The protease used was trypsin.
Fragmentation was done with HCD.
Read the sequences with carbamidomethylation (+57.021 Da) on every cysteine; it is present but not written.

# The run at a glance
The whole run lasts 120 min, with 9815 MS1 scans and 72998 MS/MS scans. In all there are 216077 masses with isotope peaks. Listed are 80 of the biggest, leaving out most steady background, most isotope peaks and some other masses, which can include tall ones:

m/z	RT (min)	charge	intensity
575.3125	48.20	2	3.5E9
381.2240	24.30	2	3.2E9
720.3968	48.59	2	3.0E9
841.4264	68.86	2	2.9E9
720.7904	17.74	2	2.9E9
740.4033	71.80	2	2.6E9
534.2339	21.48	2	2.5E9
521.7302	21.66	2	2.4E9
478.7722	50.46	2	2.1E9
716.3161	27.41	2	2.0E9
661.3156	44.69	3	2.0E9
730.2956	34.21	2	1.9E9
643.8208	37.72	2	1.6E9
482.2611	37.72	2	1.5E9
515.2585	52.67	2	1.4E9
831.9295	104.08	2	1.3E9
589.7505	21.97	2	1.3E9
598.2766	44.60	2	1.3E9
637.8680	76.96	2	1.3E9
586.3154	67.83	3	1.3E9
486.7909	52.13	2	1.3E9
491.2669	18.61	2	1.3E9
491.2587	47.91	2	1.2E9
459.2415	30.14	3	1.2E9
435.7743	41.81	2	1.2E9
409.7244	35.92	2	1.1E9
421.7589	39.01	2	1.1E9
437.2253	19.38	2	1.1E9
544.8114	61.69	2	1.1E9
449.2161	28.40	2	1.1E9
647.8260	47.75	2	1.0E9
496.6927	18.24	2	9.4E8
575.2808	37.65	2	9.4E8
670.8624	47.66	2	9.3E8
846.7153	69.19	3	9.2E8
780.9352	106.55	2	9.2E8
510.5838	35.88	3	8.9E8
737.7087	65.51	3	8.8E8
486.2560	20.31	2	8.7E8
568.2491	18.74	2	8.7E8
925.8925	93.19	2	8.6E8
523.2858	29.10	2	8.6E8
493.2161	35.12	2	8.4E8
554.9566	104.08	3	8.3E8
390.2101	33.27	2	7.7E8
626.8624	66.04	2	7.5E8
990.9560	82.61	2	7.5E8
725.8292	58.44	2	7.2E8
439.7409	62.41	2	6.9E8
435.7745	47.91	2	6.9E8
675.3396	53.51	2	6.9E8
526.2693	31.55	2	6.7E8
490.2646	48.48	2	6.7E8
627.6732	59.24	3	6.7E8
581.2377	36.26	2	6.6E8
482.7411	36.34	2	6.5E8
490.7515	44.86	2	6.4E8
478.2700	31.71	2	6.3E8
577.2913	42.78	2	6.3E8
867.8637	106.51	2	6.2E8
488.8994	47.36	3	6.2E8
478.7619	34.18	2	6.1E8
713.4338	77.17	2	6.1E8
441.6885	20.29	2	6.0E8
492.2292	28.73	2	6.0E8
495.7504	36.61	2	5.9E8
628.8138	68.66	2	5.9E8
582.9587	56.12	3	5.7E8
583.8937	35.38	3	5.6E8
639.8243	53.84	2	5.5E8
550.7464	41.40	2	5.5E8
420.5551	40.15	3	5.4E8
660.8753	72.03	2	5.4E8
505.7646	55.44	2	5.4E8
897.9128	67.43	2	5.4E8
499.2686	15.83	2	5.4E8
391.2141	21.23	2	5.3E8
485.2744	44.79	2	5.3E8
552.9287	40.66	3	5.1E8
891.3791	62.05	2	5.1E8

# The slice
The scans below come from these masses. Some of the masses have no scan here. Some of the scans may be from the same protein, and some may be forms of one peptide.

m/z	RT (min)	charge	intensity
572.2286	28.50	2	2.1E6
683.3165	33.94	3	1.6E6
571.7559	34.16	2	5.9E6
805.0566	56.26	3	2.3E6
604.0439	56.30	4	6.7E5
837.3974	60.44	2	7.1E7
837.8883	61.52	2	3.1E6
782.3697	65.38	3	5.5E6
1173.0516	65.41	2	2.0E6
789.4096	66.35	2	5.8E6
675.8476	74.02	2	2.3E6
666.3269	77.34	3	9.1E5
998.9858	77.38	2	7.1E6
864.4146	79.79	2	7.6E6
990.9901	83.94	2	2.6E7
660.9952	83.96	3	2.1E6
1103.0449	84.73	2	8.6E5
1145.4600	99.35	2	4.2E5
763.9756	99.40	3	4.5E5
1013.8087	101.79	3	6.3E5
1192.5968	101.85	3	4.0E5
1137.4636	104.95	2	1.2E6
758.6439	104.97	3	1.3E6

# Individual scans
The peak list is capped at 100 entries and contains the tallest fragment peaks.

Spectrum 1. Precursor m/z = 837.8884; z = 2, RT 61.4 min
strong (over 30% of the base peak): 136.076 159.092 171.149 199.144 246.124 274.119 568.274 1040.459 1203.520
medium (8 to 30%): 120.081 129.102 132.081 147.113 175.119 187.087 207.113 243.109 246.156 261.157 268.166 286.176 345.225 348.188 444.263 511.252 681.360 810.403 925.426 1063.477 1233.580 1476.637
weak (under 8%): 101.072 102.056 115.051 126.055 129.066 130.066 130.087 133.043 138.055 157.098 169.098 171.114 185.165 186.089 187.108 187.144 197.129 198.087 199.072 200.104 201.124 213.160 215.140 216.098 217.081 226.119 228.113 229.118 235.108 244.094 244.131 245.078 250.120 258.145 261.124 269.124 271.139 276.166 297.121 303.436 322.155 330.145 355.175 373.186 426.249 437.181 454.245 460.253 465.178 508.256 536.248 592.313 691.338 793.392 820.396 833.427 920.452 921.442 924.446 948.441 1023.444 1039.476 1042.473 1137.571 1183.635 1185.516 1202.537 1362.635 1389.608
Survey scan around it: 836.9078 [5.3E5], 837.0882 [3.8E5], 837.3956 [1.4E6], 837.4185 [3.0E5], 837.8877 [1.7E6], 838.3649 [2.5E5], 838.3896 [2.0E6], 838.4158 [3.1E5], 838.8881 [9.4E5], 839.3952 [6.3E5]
Fragment assignments:
  102.056 immonium E
  129.102 y1-H2O
  130.087 y1-NH3
  136.076 immonium Y
  147.113 y1
  159.092 immonium W
  169.098 int(VS-H2O)
  171.114 int(IG)
  171.149 a2
  187.108 int(VS)
  199.144 b2
  217.081 int(N[Deamidated]E-CO)
  244.131 y2-NH3
  245.078 int(N[Deamidated]E)
  246.124 int(SW-CO)
  261.157 y2
  268.166 b3-H2O
  274.119 int(SW)
  286.176 b3
  348.188 y3
  355.175 int(VSW-H2O)
  373.186 int(VSW)
  437.181 int(SWY)
  454.245 b4-H2O
  465.178 int(WYD)
  511.252 y4
  536.248 int(VSWY)
  568.274 y5
  681.360 y6
  810.403 y7
  925.426 y8
  1040.459 y9
  1185.516 y10-H2O
  1203.520 y10
  1389.608 y11
  1476.637 y12
Match: VVSWYDN[Deamidated]EIGYSNK
Posterior probability: 0.99

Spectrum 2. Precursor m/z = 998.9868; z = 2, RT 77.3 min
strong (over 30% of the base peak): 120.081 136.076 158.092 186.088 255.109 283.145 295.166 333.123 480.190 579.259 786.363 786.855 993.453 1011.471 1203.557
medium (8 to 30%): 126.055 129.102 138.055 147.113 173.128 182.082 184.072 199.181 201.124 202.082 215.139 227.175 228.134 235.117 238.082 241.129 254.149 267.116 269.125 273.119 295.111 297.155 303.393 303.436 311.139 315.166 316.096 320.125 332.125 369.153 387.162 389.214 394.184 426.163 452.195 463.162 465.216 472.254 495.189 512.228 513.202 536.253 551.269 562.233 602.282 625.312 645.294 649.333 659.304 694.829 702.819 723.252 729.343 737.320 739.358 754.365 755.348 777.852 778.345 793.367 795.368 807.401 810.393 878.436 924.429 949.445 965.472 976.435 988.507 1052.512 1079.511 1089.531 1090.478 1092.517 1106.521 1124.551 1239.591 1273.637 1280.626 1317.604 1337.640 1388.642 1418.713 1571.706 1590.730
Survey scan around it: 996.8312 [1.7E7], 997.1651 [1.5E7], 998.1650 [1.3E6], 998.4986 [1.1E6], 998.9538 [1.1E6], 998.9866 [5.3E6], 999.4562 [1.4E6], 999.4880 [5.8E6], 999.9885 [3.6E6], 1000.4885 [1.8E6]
Fragment assignments:
  120.081 immonium F
  136.076 immonium Y
  158.092 a2
  173.128 int(SI-CO)
  182.082 y1
  184.072 int(NS-H2O)
  186.088 b2
  199.181 int(II-CO)
  201.124 int(SI)
  202.082 int(NS)
  227.175 int(II)
  228.134 int(NL)
  235.117 int(PH)
  255.109 int(ANS-H2O)
  267.116 int(M[Oxidation]F-CO)
  269.125 b3-CH4SO
  273.119 int(ANS)
  295.111 int(M[Oxidation]F)
  295.166 y2
  297.155 int(NSI-H2O)
  315.166 int(NSI)
  316.096 b3-NH3
  333.123 b3
  387.162 int(NANS)
  452.195 a4
  463.162 b4-NH3
  465.216 int(AM[Oxidation]FV)
  480.190 b4
  512.228 int(PHYN)
  551.269 a5
  562.233 b5-NH3
  579.259 b5
  602.282 b10^2+
  625.312 int(PHYNL)
  659.304 b11^2+
  694.829 b12^2+
  739.358 int(PHYNLN)
  786.363 b14-H2O^2+
  786.855 b14-NH3^2+
  795.368 b14^2+
  976.435 b8
  1090.478 b9
  1203.557 b10
  1317.604 b11
  1388.642 b12
  1418.713 y12
  1571.706 b14-H2O
Match: NAM[Oxidation]FVPHYNLNANSIIY
Posterior probability: 0.99

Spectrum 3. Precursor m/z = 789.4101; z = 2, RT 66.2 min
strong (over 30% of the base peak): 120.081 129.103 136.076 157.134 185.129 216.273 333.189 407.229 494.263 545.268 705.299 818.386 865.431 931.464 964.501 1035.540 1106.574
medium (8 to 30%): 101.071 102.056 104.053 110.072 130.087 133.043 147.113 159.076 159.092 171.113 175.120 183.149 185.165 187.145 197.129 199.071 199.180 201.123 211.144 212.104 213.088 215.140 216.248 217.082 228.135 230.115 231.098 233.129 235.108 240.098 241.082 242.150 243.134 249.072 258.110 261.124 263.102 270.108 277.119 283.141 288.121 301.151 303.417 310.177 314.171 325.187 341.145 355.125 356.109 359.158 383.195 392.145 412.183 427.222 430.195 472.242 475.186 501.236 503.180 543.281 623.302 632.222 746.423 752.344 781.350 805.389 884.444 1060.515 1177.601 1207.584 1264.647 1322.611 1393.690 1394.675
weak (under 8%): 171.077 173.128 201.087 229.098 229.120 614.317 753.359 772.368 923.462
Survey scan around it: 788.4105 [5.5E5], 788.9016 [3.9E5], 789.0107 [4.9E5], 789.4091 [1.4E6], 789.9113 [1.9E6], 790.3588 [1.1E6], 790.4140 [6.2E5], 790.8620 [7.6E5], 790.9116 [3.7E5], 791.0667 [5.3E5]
Fragment assignments:
  102.056 immonium E
  129.103 y1-H2O
  130.087 y1-NH3
  136.076 immonium Y
  147.113 y1
  157.134 a2
  185.129 b2
  212.104 int(SAA-H2O)
  230.115 int(SAA)
  270.108 int(ESA-H2O)
  288.121 int(ESA)
  301.151 int(SAAA)
  310.177 y2
  314.171 b3
  359.158 int(ESAA)
  383.195 b4-H2O
  407.229 y3
  472.242 b5
  494.263 y4
  543.281 b6
  614.317 b7
  623.302 y5
  964.501 y8
  1035.540 y9
  1106.574 y10
  1264.647 y12
  1393.690 y13
Match: ALESAAALLDESPYK
Posterior probability: 0.99

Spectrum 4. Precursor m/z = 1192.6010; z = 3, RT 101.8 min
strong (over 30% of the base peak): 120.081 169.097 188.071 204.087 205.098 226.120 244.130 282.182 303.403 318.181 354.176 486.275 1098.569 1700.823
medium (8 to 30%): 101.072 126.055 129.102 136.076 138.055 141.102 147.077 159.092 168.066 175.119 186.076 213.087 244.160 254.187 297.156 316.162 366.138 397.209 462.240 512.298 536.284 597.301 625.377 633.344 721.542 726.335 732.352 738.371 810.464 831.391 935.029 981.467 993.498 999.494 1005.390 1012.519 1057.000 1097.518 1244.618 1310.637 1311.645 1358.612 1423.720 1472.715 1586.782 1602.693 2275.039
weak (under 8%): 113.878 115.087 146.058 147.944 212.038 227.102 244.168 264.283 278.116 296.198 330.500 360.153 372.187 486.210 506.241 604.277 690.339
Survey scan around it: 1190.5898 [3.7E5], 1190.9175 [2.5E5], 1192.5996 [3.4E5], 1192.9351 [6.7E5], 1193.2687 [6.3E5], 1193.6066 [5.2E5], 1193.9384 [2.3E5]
Fragment assignments:
  101.072 immonium Q
  120.081 immonium F
  136.076 immonium Y
  159.092 immonium W
  205.098 y1
  282.182 int(PAL)
  297.156 int(PQA)
  318.181 y2
  354.176 int(PQAG)
  486.275 y4
  512.298 b4
  625.377 b5
  633.344 y5
  810.464 b7
  1098.569 b10
  1310.637 b12
  1311.645 b12 M+1
  1423.720 b13
  1586.782 b14
  1700.823 b15
Match: LRQNIGQNSSPDIYNPQAGSITTATSLDFPALW
Posterior probability: 0.90

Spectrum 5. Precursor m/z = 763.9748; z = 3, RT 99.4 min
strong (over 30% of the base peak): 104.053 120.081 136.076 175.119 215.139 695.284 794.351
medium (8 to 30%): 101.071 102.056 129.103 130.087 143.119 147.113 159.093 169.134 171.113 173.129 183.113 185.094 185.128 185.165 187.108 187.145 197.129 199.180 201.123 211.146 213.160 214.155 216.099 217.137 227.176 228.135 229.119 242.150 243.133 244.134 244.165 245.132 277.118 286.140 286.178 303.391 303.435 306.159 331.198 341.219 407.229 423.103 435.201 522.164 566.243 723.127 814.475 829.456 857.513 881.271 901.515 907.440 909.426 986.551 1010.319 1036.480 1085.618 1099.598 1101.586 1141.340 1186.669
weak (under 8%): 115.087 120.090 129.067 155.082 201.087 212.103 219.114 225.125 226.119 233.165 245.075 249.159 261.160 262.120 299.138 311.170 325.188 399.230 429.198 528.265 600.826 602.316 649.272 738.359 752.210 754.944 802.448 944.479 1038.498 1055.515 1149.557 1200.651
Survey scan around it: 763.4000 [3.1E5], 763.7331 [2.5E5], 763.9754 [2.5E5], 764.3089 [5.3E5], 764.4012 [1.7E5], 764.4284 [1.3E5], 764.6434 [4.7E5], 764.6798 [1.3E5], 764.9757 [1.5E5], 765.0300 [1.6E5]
Fragment assignments:
  102.056 immonium E
  104.053 immonium M
  175.119 y1
  306.159 y2
  423.103 b3
  435.201 y3
  522.164 b4
  566.243 y4
  695.284 y5
  752.210 b6
  794.351 y6
  881.271 b7
  907.440 y7
  1010.319 b8
  1036.480 y8
  1141.340 b9
  1149.557 y9
Match: CDM[Oxidation]VDDEEMLELVEMEMR
Posterior probability: 0.99

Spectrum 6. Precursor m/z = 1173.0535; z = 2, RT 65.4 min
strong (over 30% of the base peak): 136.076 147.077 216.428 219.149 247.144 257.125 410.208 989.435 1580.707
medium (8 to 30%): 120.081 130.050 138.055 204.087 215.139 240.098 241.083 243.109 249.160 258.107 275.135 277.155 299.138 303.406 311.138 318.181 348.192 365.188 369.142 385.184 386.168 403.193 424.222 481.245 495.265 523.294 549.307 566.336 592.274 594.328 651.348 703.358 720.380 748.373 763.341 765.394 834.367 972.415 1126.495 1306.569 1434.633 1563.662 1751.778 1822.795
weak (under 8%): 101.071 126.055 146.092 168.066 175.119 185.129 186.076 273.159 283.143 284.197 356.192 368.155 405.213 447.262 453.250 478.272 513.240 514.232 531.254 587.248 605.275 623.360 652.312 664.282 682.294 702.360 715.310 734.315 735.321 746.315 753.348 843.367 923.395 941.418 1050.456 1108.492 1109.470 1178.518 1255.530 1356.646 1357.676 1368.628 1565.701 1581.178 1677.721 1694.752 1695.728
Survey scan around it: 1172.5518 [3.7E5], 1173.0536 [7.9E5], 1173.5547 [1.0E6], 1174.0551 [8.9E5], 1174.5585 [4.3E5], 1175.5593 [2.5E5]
Fragment assignments:
  101.071 immonium Q
  120.081 immonium F
  130.050 y1-NH3
  136.076 immonium Y
  147.077 y1
  185.129 int(LA)
  219.149 a2
  243.109 int(AGN)
  247.144 b2
  249.160 int(YL-CO)
  257.125 y2-H2O
  258.107 y2-NH3
  275.135 y2
  277.155 int(YL)
  283.143 int(FY-CO)
  311.138 int(FY)
  348.192 int(YLA)
  356.192 int(LAGN)
  385.184 y3-H2O
  386.168 y3-NH3
  403.193 y3
  405.213 int(YLAG)
  410.208 b3
  424.222 int(FYL)
  513.240 y4-H2O
  514.232 y4-NH3
  523.294 b4
  531.254 y4
  566.336 a5
  587.248 int(PETMQ)
  592.274 int(PDIEH)
  594.328 b5
  623.360 a6
  651.348 b6
  715.310 int(PETMQQ)
  746.315 y6-NH3
  748.373 b7-NH3
  763.341 y6
  765.394 b7
  972.415 y8-NH3
  989.435 y8
  1108.492 y9-H2O
  1109.470 y9-NH3
  1126.495 y9
  1255.530 y10
  1356.646 b12
  1368.628 y11
  1563.662 y13-NH3
  1565.701 b14-NH3
  1580.707 y13
  1677.721 y14-NH3
  1694.752 y14
  1751.778 y15
  1822.795 y16
Match: VFYLAGNPDIEHPETMQQQQ
Posterior probability: 0.99

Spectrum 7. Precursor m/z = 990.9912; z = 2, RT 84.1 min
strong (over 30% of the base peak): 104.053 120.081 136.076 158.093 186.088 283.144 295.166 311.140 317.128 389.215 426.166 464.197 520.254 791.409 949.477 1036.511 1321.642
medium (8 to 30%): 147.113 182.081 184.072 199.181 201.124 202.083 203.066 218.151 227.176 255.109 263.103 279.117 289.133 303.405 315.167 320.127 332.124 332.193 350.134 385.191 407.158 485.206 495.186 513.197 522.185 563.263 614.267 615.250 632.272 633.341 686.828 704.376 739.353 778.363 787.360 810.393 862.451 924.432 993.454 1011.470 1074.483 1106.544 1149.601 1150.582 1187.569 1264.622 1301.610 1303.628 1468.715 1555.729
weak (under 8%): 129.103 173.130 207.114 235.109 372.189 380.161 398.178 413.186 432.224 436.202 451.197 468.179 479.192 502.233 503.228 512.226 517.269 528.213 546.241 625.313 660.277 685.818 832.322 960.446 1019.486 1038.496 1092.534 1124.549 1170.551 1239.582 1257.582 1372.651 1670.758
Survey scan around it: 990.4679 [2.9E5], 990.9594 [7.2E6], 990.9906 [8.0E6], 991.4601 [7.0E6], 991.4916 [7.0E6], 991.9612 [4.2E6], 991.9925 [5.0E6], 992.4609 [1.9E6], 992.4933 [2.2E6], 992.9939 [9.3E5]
Against scan 2, this peptide measures about 15.99 Da lighter. Recurring here: that scan's b2, y1 and y2. Moved by the same mass: that scan's b3 to 317.128, b4 to 464.197, b5 to 563.263, b8 to 960.446, b9 to 1074.483.
Fragment assignments:
  104.053 immonium M
  120.081 immonium F
  136.076 immonium Y
  158.093 a2
  182.081 y1
  186.088 b2
  289.133 a3
  295.166 y2
  315.167 int(NSI)
  317.128 b3
  436.202 a4
  464.197 b4
  512.226 int(PHYN)
  546.241 b5-NH3
  563.263 b5
  625.313 int(PHYNL)
  686.828 b12^2+
  739.353 int(PHYNLN)
  778.363 b14-H2O^2+
  787.360 b14^2+
  960.446 b8
  1074.483 b9
  1170.551 b10-NH3
  1187.569 b10
  1301.610 b11
  1372.651 b12
Match: NAMFVPHYNLNANSIIY
Posterior probability: 0.99

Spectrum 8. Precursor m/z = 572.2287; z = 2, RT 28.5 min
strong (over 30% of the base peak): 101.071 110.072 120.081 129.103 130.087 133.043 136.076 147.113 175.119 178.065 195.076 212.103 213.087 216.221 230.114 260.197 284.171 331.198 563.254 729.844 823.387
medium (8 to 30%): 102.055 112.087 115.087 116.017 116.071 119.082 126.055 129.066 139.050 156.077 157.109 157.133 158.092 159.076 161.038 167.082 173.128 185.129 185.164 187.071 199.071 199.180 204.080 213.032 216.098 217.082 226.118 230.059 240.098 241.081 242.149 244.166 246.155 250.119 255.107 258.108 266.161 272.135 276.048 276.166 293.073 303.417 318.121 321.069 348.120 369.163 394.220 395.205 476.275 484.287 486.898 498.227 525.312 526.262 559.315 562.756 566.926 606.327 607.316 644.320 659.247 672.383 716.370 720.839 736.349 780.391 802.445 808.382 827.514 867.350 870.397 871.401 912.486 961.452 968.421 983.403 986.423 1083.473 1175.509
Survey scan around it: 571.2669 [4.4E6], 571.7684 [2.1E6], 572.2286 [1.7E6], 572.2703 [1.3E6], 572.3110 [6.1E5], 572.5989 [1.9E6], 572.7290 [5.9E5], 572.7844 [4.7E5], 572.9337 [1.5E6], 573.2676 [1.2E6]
Fragment assignments:
  102.055 immonium E
  129.103 y1-H2O
  130.087 y1-NH3
  133.043 a1
  147.113 y1
  260.197 y2
  293.073 a2
  321.069 b2
  476.275 y4
  607.316 y5
  736.349 y6
  823.387 y7
  983.403 y8
Match: CCSEMSELK
Posterior probability: 0.99

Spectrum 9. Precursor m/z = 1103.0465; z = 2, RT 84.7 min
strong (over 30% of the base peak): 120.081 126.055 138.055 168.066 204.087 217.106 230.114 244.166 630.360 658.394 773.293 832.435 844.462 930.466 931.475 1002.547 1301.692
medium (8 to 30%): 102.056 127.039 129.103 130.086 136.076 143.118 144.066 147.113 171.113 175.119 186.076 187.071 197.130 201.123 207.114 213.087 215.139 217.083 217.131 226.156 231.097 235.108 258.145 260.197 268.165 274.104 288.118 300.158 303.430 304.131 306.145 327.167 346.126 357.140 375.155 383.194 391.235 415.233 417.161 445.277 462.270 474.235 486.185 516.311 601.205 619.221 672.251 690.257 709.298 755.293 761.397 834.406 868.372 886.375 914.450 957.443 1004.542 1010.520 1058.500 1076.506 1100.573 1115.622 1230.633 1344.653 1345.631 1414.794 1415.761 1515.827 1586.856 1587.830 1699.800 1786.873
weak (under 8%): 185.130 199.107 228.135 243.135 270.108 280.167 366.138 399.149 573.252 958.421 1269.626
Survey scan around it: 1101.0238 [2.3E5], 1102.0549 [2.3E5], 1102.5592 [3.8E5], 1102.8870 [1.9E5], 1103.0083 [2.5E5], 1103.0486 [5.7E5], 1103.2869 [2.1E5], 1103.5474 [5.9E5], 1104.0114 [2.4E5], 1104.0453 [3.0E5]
Fragment assignments: nothing assigned
Match: not identified

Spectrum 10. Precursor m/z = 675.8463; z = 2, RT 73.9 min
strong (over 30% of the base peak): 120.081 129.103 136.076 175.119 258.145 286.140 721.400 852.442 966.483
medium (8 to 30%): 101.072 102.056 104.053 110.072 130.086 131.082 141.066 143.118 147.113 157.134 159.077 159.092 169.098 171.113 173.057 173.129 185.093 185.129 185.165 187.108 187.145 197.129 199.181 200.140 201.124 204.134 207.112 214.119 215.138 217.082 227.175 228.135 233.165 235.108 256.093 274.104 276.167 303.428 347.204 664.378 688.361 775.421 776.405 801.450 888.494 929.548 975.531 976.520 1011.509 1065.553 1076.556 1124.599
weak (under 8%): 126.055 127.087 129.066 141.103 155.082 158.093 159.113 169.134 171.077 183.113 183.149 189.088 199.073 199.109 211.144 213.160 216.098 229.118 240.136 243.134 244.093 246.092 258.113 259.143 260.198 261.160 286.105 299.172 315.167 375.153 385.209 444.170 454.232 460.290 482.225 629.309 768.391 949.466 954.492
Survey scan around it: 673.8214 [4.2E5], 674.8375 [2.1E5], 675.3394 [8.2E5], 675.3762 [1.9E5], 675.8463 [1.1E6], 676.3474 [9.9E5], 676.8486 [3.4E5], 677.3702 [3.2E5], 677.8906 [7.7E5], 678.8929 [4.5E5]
Fragment assignments:
  104.053 immonium M
  120.081 immonium F
  158.093 y1-NH3
  173.057 b2
  175.119 y1
  246.092 int(MGG)
  258.145 a3
  259.143 y2-NH3
  276.167 y2
  286.140 b3
  347.204 y3
  385.209 b4
  460.290 y4
  482.225 b5-NH3
  664.378 y6
  721.400 y7
  852.442 y8
  949.466 y9-NH3
  966.483 y9
  1065.553 y10
Match: DGIVNMGGFIATR
Posterior probability: 0.99

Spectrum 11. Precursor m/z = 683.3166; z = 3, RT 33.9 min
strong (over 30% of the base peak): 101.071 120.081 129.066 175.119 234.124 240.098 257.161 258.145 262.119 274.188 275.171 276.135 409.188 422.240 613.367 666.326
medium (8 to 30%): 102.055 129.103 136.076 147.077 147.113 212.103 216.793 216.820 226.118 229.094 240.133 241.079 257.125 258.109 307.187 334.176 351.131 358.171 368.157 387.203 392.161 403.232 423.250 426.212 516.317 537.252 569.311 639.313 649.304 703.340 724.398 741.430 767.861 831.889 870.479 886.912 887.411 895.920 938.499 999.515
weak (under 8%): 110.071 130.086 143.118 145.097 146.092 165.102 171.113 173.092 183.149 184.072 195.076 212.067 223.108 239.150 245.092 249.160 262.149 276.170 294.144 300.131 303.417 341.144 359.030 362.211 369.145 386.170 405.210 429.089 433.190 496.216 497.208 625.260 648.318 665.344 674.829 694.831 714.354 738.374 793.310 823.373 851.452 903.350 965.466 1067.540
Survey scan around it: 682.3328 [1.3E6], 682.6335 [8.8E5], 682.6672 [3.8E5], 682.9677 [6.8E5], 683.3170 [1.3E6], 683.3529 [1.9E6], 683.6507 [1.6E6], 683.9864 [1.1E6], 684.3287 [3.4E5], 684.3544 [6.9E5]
Fragment assignments:
  101.071 immonium Q
  102.055 a1
  175.119 y1
  240.098 b2-H2O
  241.079 b2-NH3
  257.161 y2-NH3
  258.109 b2
  274.188 y2
  307.187 y5^2+
  358.171 a3
  362.211 y6-H2O^2+
  368.157 b3-H2O
  369.145 b3-NH3
  386.170 b3
  403.232 y3
  496.216 b4-H2O
  497.208 b4-NH3
  516.317 y4
  613.367 y5
  625.260 b5-H2O
  639.313 y10^2+
  694.831 y11-NH3^2+
  703.340 y11^2+
  724.398 y6-NH3
  741.430 y6
  767.861 y12^2+
  823.373 y13-NH3^2+
  831.889 y13^2+
  870.479 y7
  886.912 y14-H2O^2+
  887.411 y14-NH3^2+
  895.920 y14^2+
Match: EQQQEQQQEEQPLEVR + a sodium ion in place of a proton (+21.982 Da) (site open)
Posterior probability: 0.90

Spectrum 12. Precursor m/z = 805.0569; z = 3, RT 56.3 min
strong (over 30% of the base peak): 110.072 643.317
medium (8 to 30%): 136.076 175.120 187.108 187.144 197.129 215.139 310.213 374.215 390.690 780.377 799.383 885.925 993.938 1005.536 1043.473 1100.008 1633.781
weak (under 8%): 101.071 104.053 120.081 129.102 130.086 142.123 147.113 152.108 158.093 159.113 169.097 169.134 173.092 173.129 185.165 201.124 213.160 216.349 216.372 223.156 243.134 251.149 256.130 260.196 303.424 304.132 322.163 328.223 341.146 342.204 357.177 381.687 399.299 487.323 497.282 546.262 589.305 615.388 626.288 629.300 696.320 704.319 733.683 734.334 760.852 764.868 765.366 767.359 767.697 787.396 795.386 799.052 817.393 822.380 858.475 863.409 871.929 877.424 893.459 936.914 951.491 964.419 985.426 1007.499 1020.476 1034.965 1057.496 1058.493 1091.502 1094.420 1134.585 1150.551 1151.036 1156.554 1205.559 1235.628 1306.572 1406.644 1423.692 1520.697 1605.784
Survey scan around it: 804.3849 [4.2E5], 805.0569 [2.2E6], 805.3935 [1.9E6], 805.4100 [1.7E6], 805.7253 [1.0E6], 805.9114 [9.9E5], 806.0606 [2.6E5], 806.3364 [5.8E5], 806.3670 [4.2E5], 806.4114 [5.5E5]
Fragment assignments:
  101.071 immonium Q
  110.072 immonium H
  136.076 immonium Y
  158.093 y1-NH3
  175.120 y1
  185.165 int(LV-CO)
  187.144 a2
  197.129 b2-H2O
  213.160 int(LV)
  215.139 b2
  223.156 int(LH-CO)
  251.149 int(LH)
  310.213 b3-H2O
  322.163 y6^2+
  328.223 b3
  341.146 int(PGDA)
  374.215 y3
  381.687 y7-H2O^2+
  390.690 y7^2+
  546.262 y5
  626.288 y6-NH3
  629.300 y11^2+
  643.317 y6
  733.683 y19^3+
  760.852 b13^2+
  764.868 y13^2+
  765.366 y13^2+ M+1
  767.359 y20^3+
  767.697 y20^3+ M+1
  780.377 y7
  799.052 precursor-H2O^3+
  799.383 precursor-NH3^3+
  817.393 b14^2+
  822.380 y14^2+
  885.925 b15^2+
  893.459 y8
  936.914 y16^2+
  985.426 y17-NH3^2+
  993.938 y17^2+
  1007.499 y9
  1020.476 b18^2+
  1034.965 y18-NH3^2+
  1043.473 y18^2+
  1091.502 y19-NH3^2+
  1100.008 y19^2+
  1156.554 b10
  1406.644 b12
  1520.697 b13
  1605.784 a14
  1633.781 b14
Match: LTLVNNDDRDSYNLHPGDAQR
Posterior probability: 0.99

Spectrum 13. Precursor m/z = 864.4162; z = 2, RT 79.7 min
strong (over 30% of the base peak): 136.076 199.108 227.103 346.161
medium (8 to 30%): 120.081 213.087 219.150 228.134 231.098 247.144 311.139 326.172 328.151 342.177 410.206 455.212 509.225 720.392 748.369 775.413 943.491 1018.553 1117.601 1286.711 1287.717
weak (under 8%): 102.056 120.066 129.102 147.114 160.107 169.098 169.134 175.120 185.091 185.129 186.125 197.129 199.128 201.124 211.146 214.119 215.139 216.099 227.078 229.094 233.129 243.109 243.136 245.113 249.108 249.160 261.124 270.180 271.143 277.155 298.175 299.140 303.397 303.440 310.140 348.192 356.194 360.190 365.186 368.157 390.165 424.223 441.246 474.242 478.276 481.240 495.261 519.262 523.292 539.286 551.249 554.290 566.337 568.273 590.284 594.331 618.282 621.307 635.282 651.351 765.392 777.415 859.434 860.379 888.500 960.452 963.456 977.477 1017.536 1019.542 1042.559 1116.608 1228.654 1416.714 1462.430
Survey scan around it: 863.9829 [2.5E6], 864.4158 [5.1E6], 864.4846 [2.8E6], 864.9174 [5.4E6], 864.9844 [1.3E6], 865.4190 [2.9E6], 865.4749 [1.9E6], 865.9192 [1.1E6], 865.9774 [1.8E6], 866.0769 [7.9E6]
Fragment assignments:
  102.056 y1-H2O
  120.066 y1
  120.081 immonium F
  136.076 immonium Y
  219.150 a2
  231.098 y2-H2O
  243.109 int(AGN)
  247.144 b2
  249.108 y2
  326.172 int(PDI)
  328.151 y3-H2O
  346.161 y3
  348.192 int(YLA)
  356.194 int(LAGN)
  390.165 int(EYP)
  410.206 b3
  424.223 int(FYL)
  455.212 int(PDIE)
  495.261 int(FYLA)
  509.225 y4
  523.292 b4
  566.337 a5
  594.331 b5
  618.282 int(PDIEY)
  651.351 b6
  748.369 b7-NH3
  765.392 b7
  960.452 b9-NH3
  977.477 b9
Match: VFYLAGNPDIEYPET
Posterior probability: 0.99

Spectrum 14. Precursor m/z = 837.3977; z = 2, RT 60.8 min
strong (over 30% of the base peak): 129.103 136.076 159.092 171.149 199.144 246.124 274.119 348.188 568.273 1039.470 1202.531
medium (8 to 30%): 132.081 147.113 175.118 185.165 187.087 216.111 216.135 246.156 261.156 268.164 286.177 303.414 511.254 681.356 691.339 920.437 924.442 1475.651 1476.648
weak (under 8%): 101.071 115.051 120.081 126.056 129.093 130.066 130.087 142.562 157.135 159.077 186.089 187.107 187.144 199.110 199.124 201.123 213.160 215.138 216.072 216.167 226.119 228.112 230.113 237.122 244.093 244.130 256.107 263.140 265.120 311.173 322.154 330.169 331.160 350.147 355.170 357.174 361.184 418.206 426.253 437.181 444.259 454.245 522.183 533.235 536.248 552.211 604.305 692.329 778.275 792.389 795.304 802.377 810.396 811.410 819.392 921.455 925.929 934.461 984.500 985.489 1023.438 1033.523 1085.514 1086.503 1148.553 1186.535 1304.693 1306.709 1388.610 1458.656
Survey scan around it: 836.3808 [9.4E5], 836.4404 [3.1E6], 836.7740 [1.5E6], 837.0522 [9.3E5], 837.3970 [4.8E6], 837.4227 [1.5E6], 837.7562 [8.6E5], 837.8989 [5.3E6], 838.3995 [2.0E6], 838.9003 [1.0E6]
Compared with scan 1, this peptide measures about 0.98 Da lighter. Recurring here: scan 1's b3, y1, y2, y3, y4, y5, y6 and y7. Shifted by that mass: scan 1's y8 to 924.442, y9 to 1039.470, y10 to 1202.531, y11 to 1388.610, y12 to 1475.651.
Fragment assignments:
  129.103 y1-H2O
  130.087 y1-NH3
  136.076 immonium Y
  147.113 y1
  159.092 immonium W
  171.149 a2
  187.107 int(VS)
  199.144 b2
  244.093 int(NE)
  244.130 y2-NH3
  246.124 int(SW-CO)
  256.107 int(SW-H2O)
  261.156 y2
  268.164 b3-H2O
  274.119 int(SW)
  286.177 b3
  322.154 int(WY-CO)
  331.160 y3-NH3
  348.188 y3
  350.147 int(WY)
  437.181 int(SWY)
  454.245 b4-H2O
  511.254 y4
  522.183 int(YDNE)
  536.248 int(VSWY)
  552.211 int(SWYD)
  568.273 y5
  681.356 y6
  792.389 y7-H2O
  810.396 y7
  924.442 y8
  1039.470 y9
  1202.531 y10
  1388.610 y11
  1475.651 y12
  1476.648 y12 M+1
Match: VVSWYDNEIGYSNK
Posterior probability: 0.99

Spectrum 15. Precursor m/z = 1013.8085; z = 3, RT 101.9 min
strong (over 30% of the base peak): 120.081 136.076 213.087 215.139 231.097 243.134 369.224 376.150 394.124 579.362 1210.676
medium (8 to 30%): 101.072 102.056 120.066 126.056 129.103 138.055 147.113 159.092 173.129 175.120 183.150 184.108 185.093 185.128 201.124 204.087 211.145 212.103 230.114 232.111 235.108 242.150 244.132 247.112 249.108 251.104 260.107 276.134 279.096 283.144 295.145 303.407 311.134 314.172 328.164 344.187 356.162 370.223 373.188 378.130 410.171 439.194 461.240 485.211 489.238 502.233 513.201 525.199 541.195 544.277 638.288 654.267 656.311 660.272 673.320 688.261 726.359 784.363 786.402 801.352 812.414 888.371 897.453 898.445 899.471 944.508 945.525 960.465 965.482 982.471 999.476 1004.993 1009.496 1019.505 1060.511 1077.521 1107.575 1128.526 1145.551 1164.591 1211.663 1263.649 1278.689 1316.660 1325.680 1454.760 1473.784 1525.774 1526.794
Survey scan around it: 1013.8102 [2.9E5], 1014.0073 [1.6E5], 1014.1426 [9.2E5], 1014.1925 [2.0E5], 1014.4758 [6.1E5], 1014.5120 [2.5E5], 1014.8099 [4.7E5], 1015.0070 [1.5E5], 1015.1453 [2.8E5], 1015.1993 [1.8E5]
Fragment assignments:
  101.072 immonium Q
  102.056 y1-H2O
  120.066 y1
  120.081 immonium F
  136.076 immonium Y
  231.097 y2-H2O
  249.108 y2
  251.104 a2
  279.096 b2
  328.164 int(QAQ)
  344.187 y3-H2O
  378.130 int(DDF)
  394.124 b3
  410.171 int(DFF)
  513.201 a4
  525.199 int(DDFF)
  541.195 b4
  688.261 b5
  801.352 b6
  888.371 b7
  960.465 y8
  982.471 y17^2+
  999.476 y9-H2O
  1128.526 y10-NH3
  1145.551 y10
Match: YDDFFLSSTQAQQSYLQGFSHNILET
Posterior probability: 0.90

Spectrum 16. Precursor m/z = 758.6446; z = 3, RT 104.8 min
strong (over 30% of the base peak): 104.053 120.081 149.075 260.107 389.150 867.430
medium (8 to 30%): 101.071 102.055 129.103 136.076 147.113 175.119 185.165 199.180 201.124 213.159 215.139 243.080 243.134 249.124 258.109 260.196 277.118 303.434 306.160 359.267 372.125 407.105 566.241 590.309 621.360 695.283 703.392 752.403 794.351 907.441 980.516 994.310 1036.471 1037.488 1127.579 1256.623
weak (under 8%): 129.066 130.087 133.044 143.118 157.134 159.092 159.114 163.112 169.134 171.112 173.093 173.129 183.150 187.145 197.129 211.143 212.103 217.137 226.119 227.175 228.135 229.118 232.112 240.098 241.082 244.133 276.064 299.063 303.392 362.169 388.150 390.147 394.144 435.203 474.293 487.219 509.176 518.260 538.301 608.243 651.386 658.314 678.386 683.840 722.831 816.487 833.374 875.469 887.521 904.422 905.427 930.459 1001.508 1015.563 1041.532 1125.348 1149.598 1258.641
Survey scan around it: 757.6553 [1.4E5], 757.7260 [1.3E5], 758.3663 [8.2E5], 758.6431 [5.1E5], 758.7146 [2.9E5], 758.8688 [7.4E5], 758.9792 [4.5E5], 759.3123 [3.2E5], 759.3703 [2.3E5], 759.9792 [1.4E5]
Compared with scan 5, this peptide measures about 15.99 Da lighter. Shared peaks include scan 5's y1, y2, y3, y4, y5, y6, y7 and y8. Moved by the same mass: that scan's b3 to 407.105, b8 to 994.310, b9 to 1125.348.
Fragment assignments:
  102.055 immonium E
  104.053 immonium M
  133.044 a1
  175.119 y1
  276.064 b2
  306.160 y2
  407.105 b3
  435.203 y3
  566.241 y4
  695.283 y5
  794.351 y6
  907.441 y7
  994.310 b8
  1036.471 y8
  1125.348 b9
Match: CDMVDDEEMLELVEMEMR
Posterior probability: 0.99

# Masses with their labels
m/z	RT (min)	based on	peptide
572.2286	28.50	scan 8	CCSEMSELK
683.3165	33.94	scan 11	EQQQEQQQEEQPLEVR + a sodium ion in place of a proton (+21.982 Da) (site open)
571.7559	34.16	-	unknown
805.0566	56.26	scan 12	LTLVNNDDRDSYNLHPGDAQR
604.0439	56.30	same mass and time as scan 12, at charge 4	LTLVNNDDRDSYNLHPGDAQR
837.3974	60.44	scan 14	VVSWYDNEIGYSNK
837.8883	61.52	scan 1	VVSWYDN[Deamidated]EIGYSNK
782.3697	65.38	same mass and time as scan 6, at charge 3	VFYLAGNPDIEHPETMQQQQ
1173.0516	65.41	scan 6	VFYLAGNPDIEHPETMQQQQ
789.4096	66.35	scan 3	ALESAAALLDESPYK
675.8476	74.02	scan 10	DGIVNMGGFIATR
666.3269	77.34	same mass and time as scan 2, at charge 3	NAM[Oxidation]FVPHYNLNANSIIY
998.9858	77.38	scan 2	NAM[Oxidation]FVPHYNLNANSIIY
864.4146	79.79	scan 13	VFYLAGNPDIEYPET
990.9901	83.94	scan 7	NAMFVPHYNLNANSIIY
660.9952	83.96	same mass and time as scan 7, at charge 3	NAMFVPHYNLNANSIIY
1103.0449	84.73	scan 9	unknown
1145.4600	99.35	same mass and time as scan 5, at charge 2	CDM[Oxidation]VDDEEMLELVEMEMR
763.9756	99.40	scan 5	CDM[Oxidation]VDDEEMLELVEMEMR
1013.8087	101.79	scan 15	YDDFFLSSTQAQQSYLQGFSHNILET
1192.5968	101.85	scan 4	LRQNIGQNSSPDIYNPQAGSITTATSLDFPALW
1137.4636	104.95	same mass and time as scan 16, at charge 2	CDMVDDEEMLELVEMEMR
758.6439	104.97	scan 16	CDMVDDEEMLELVEMEMR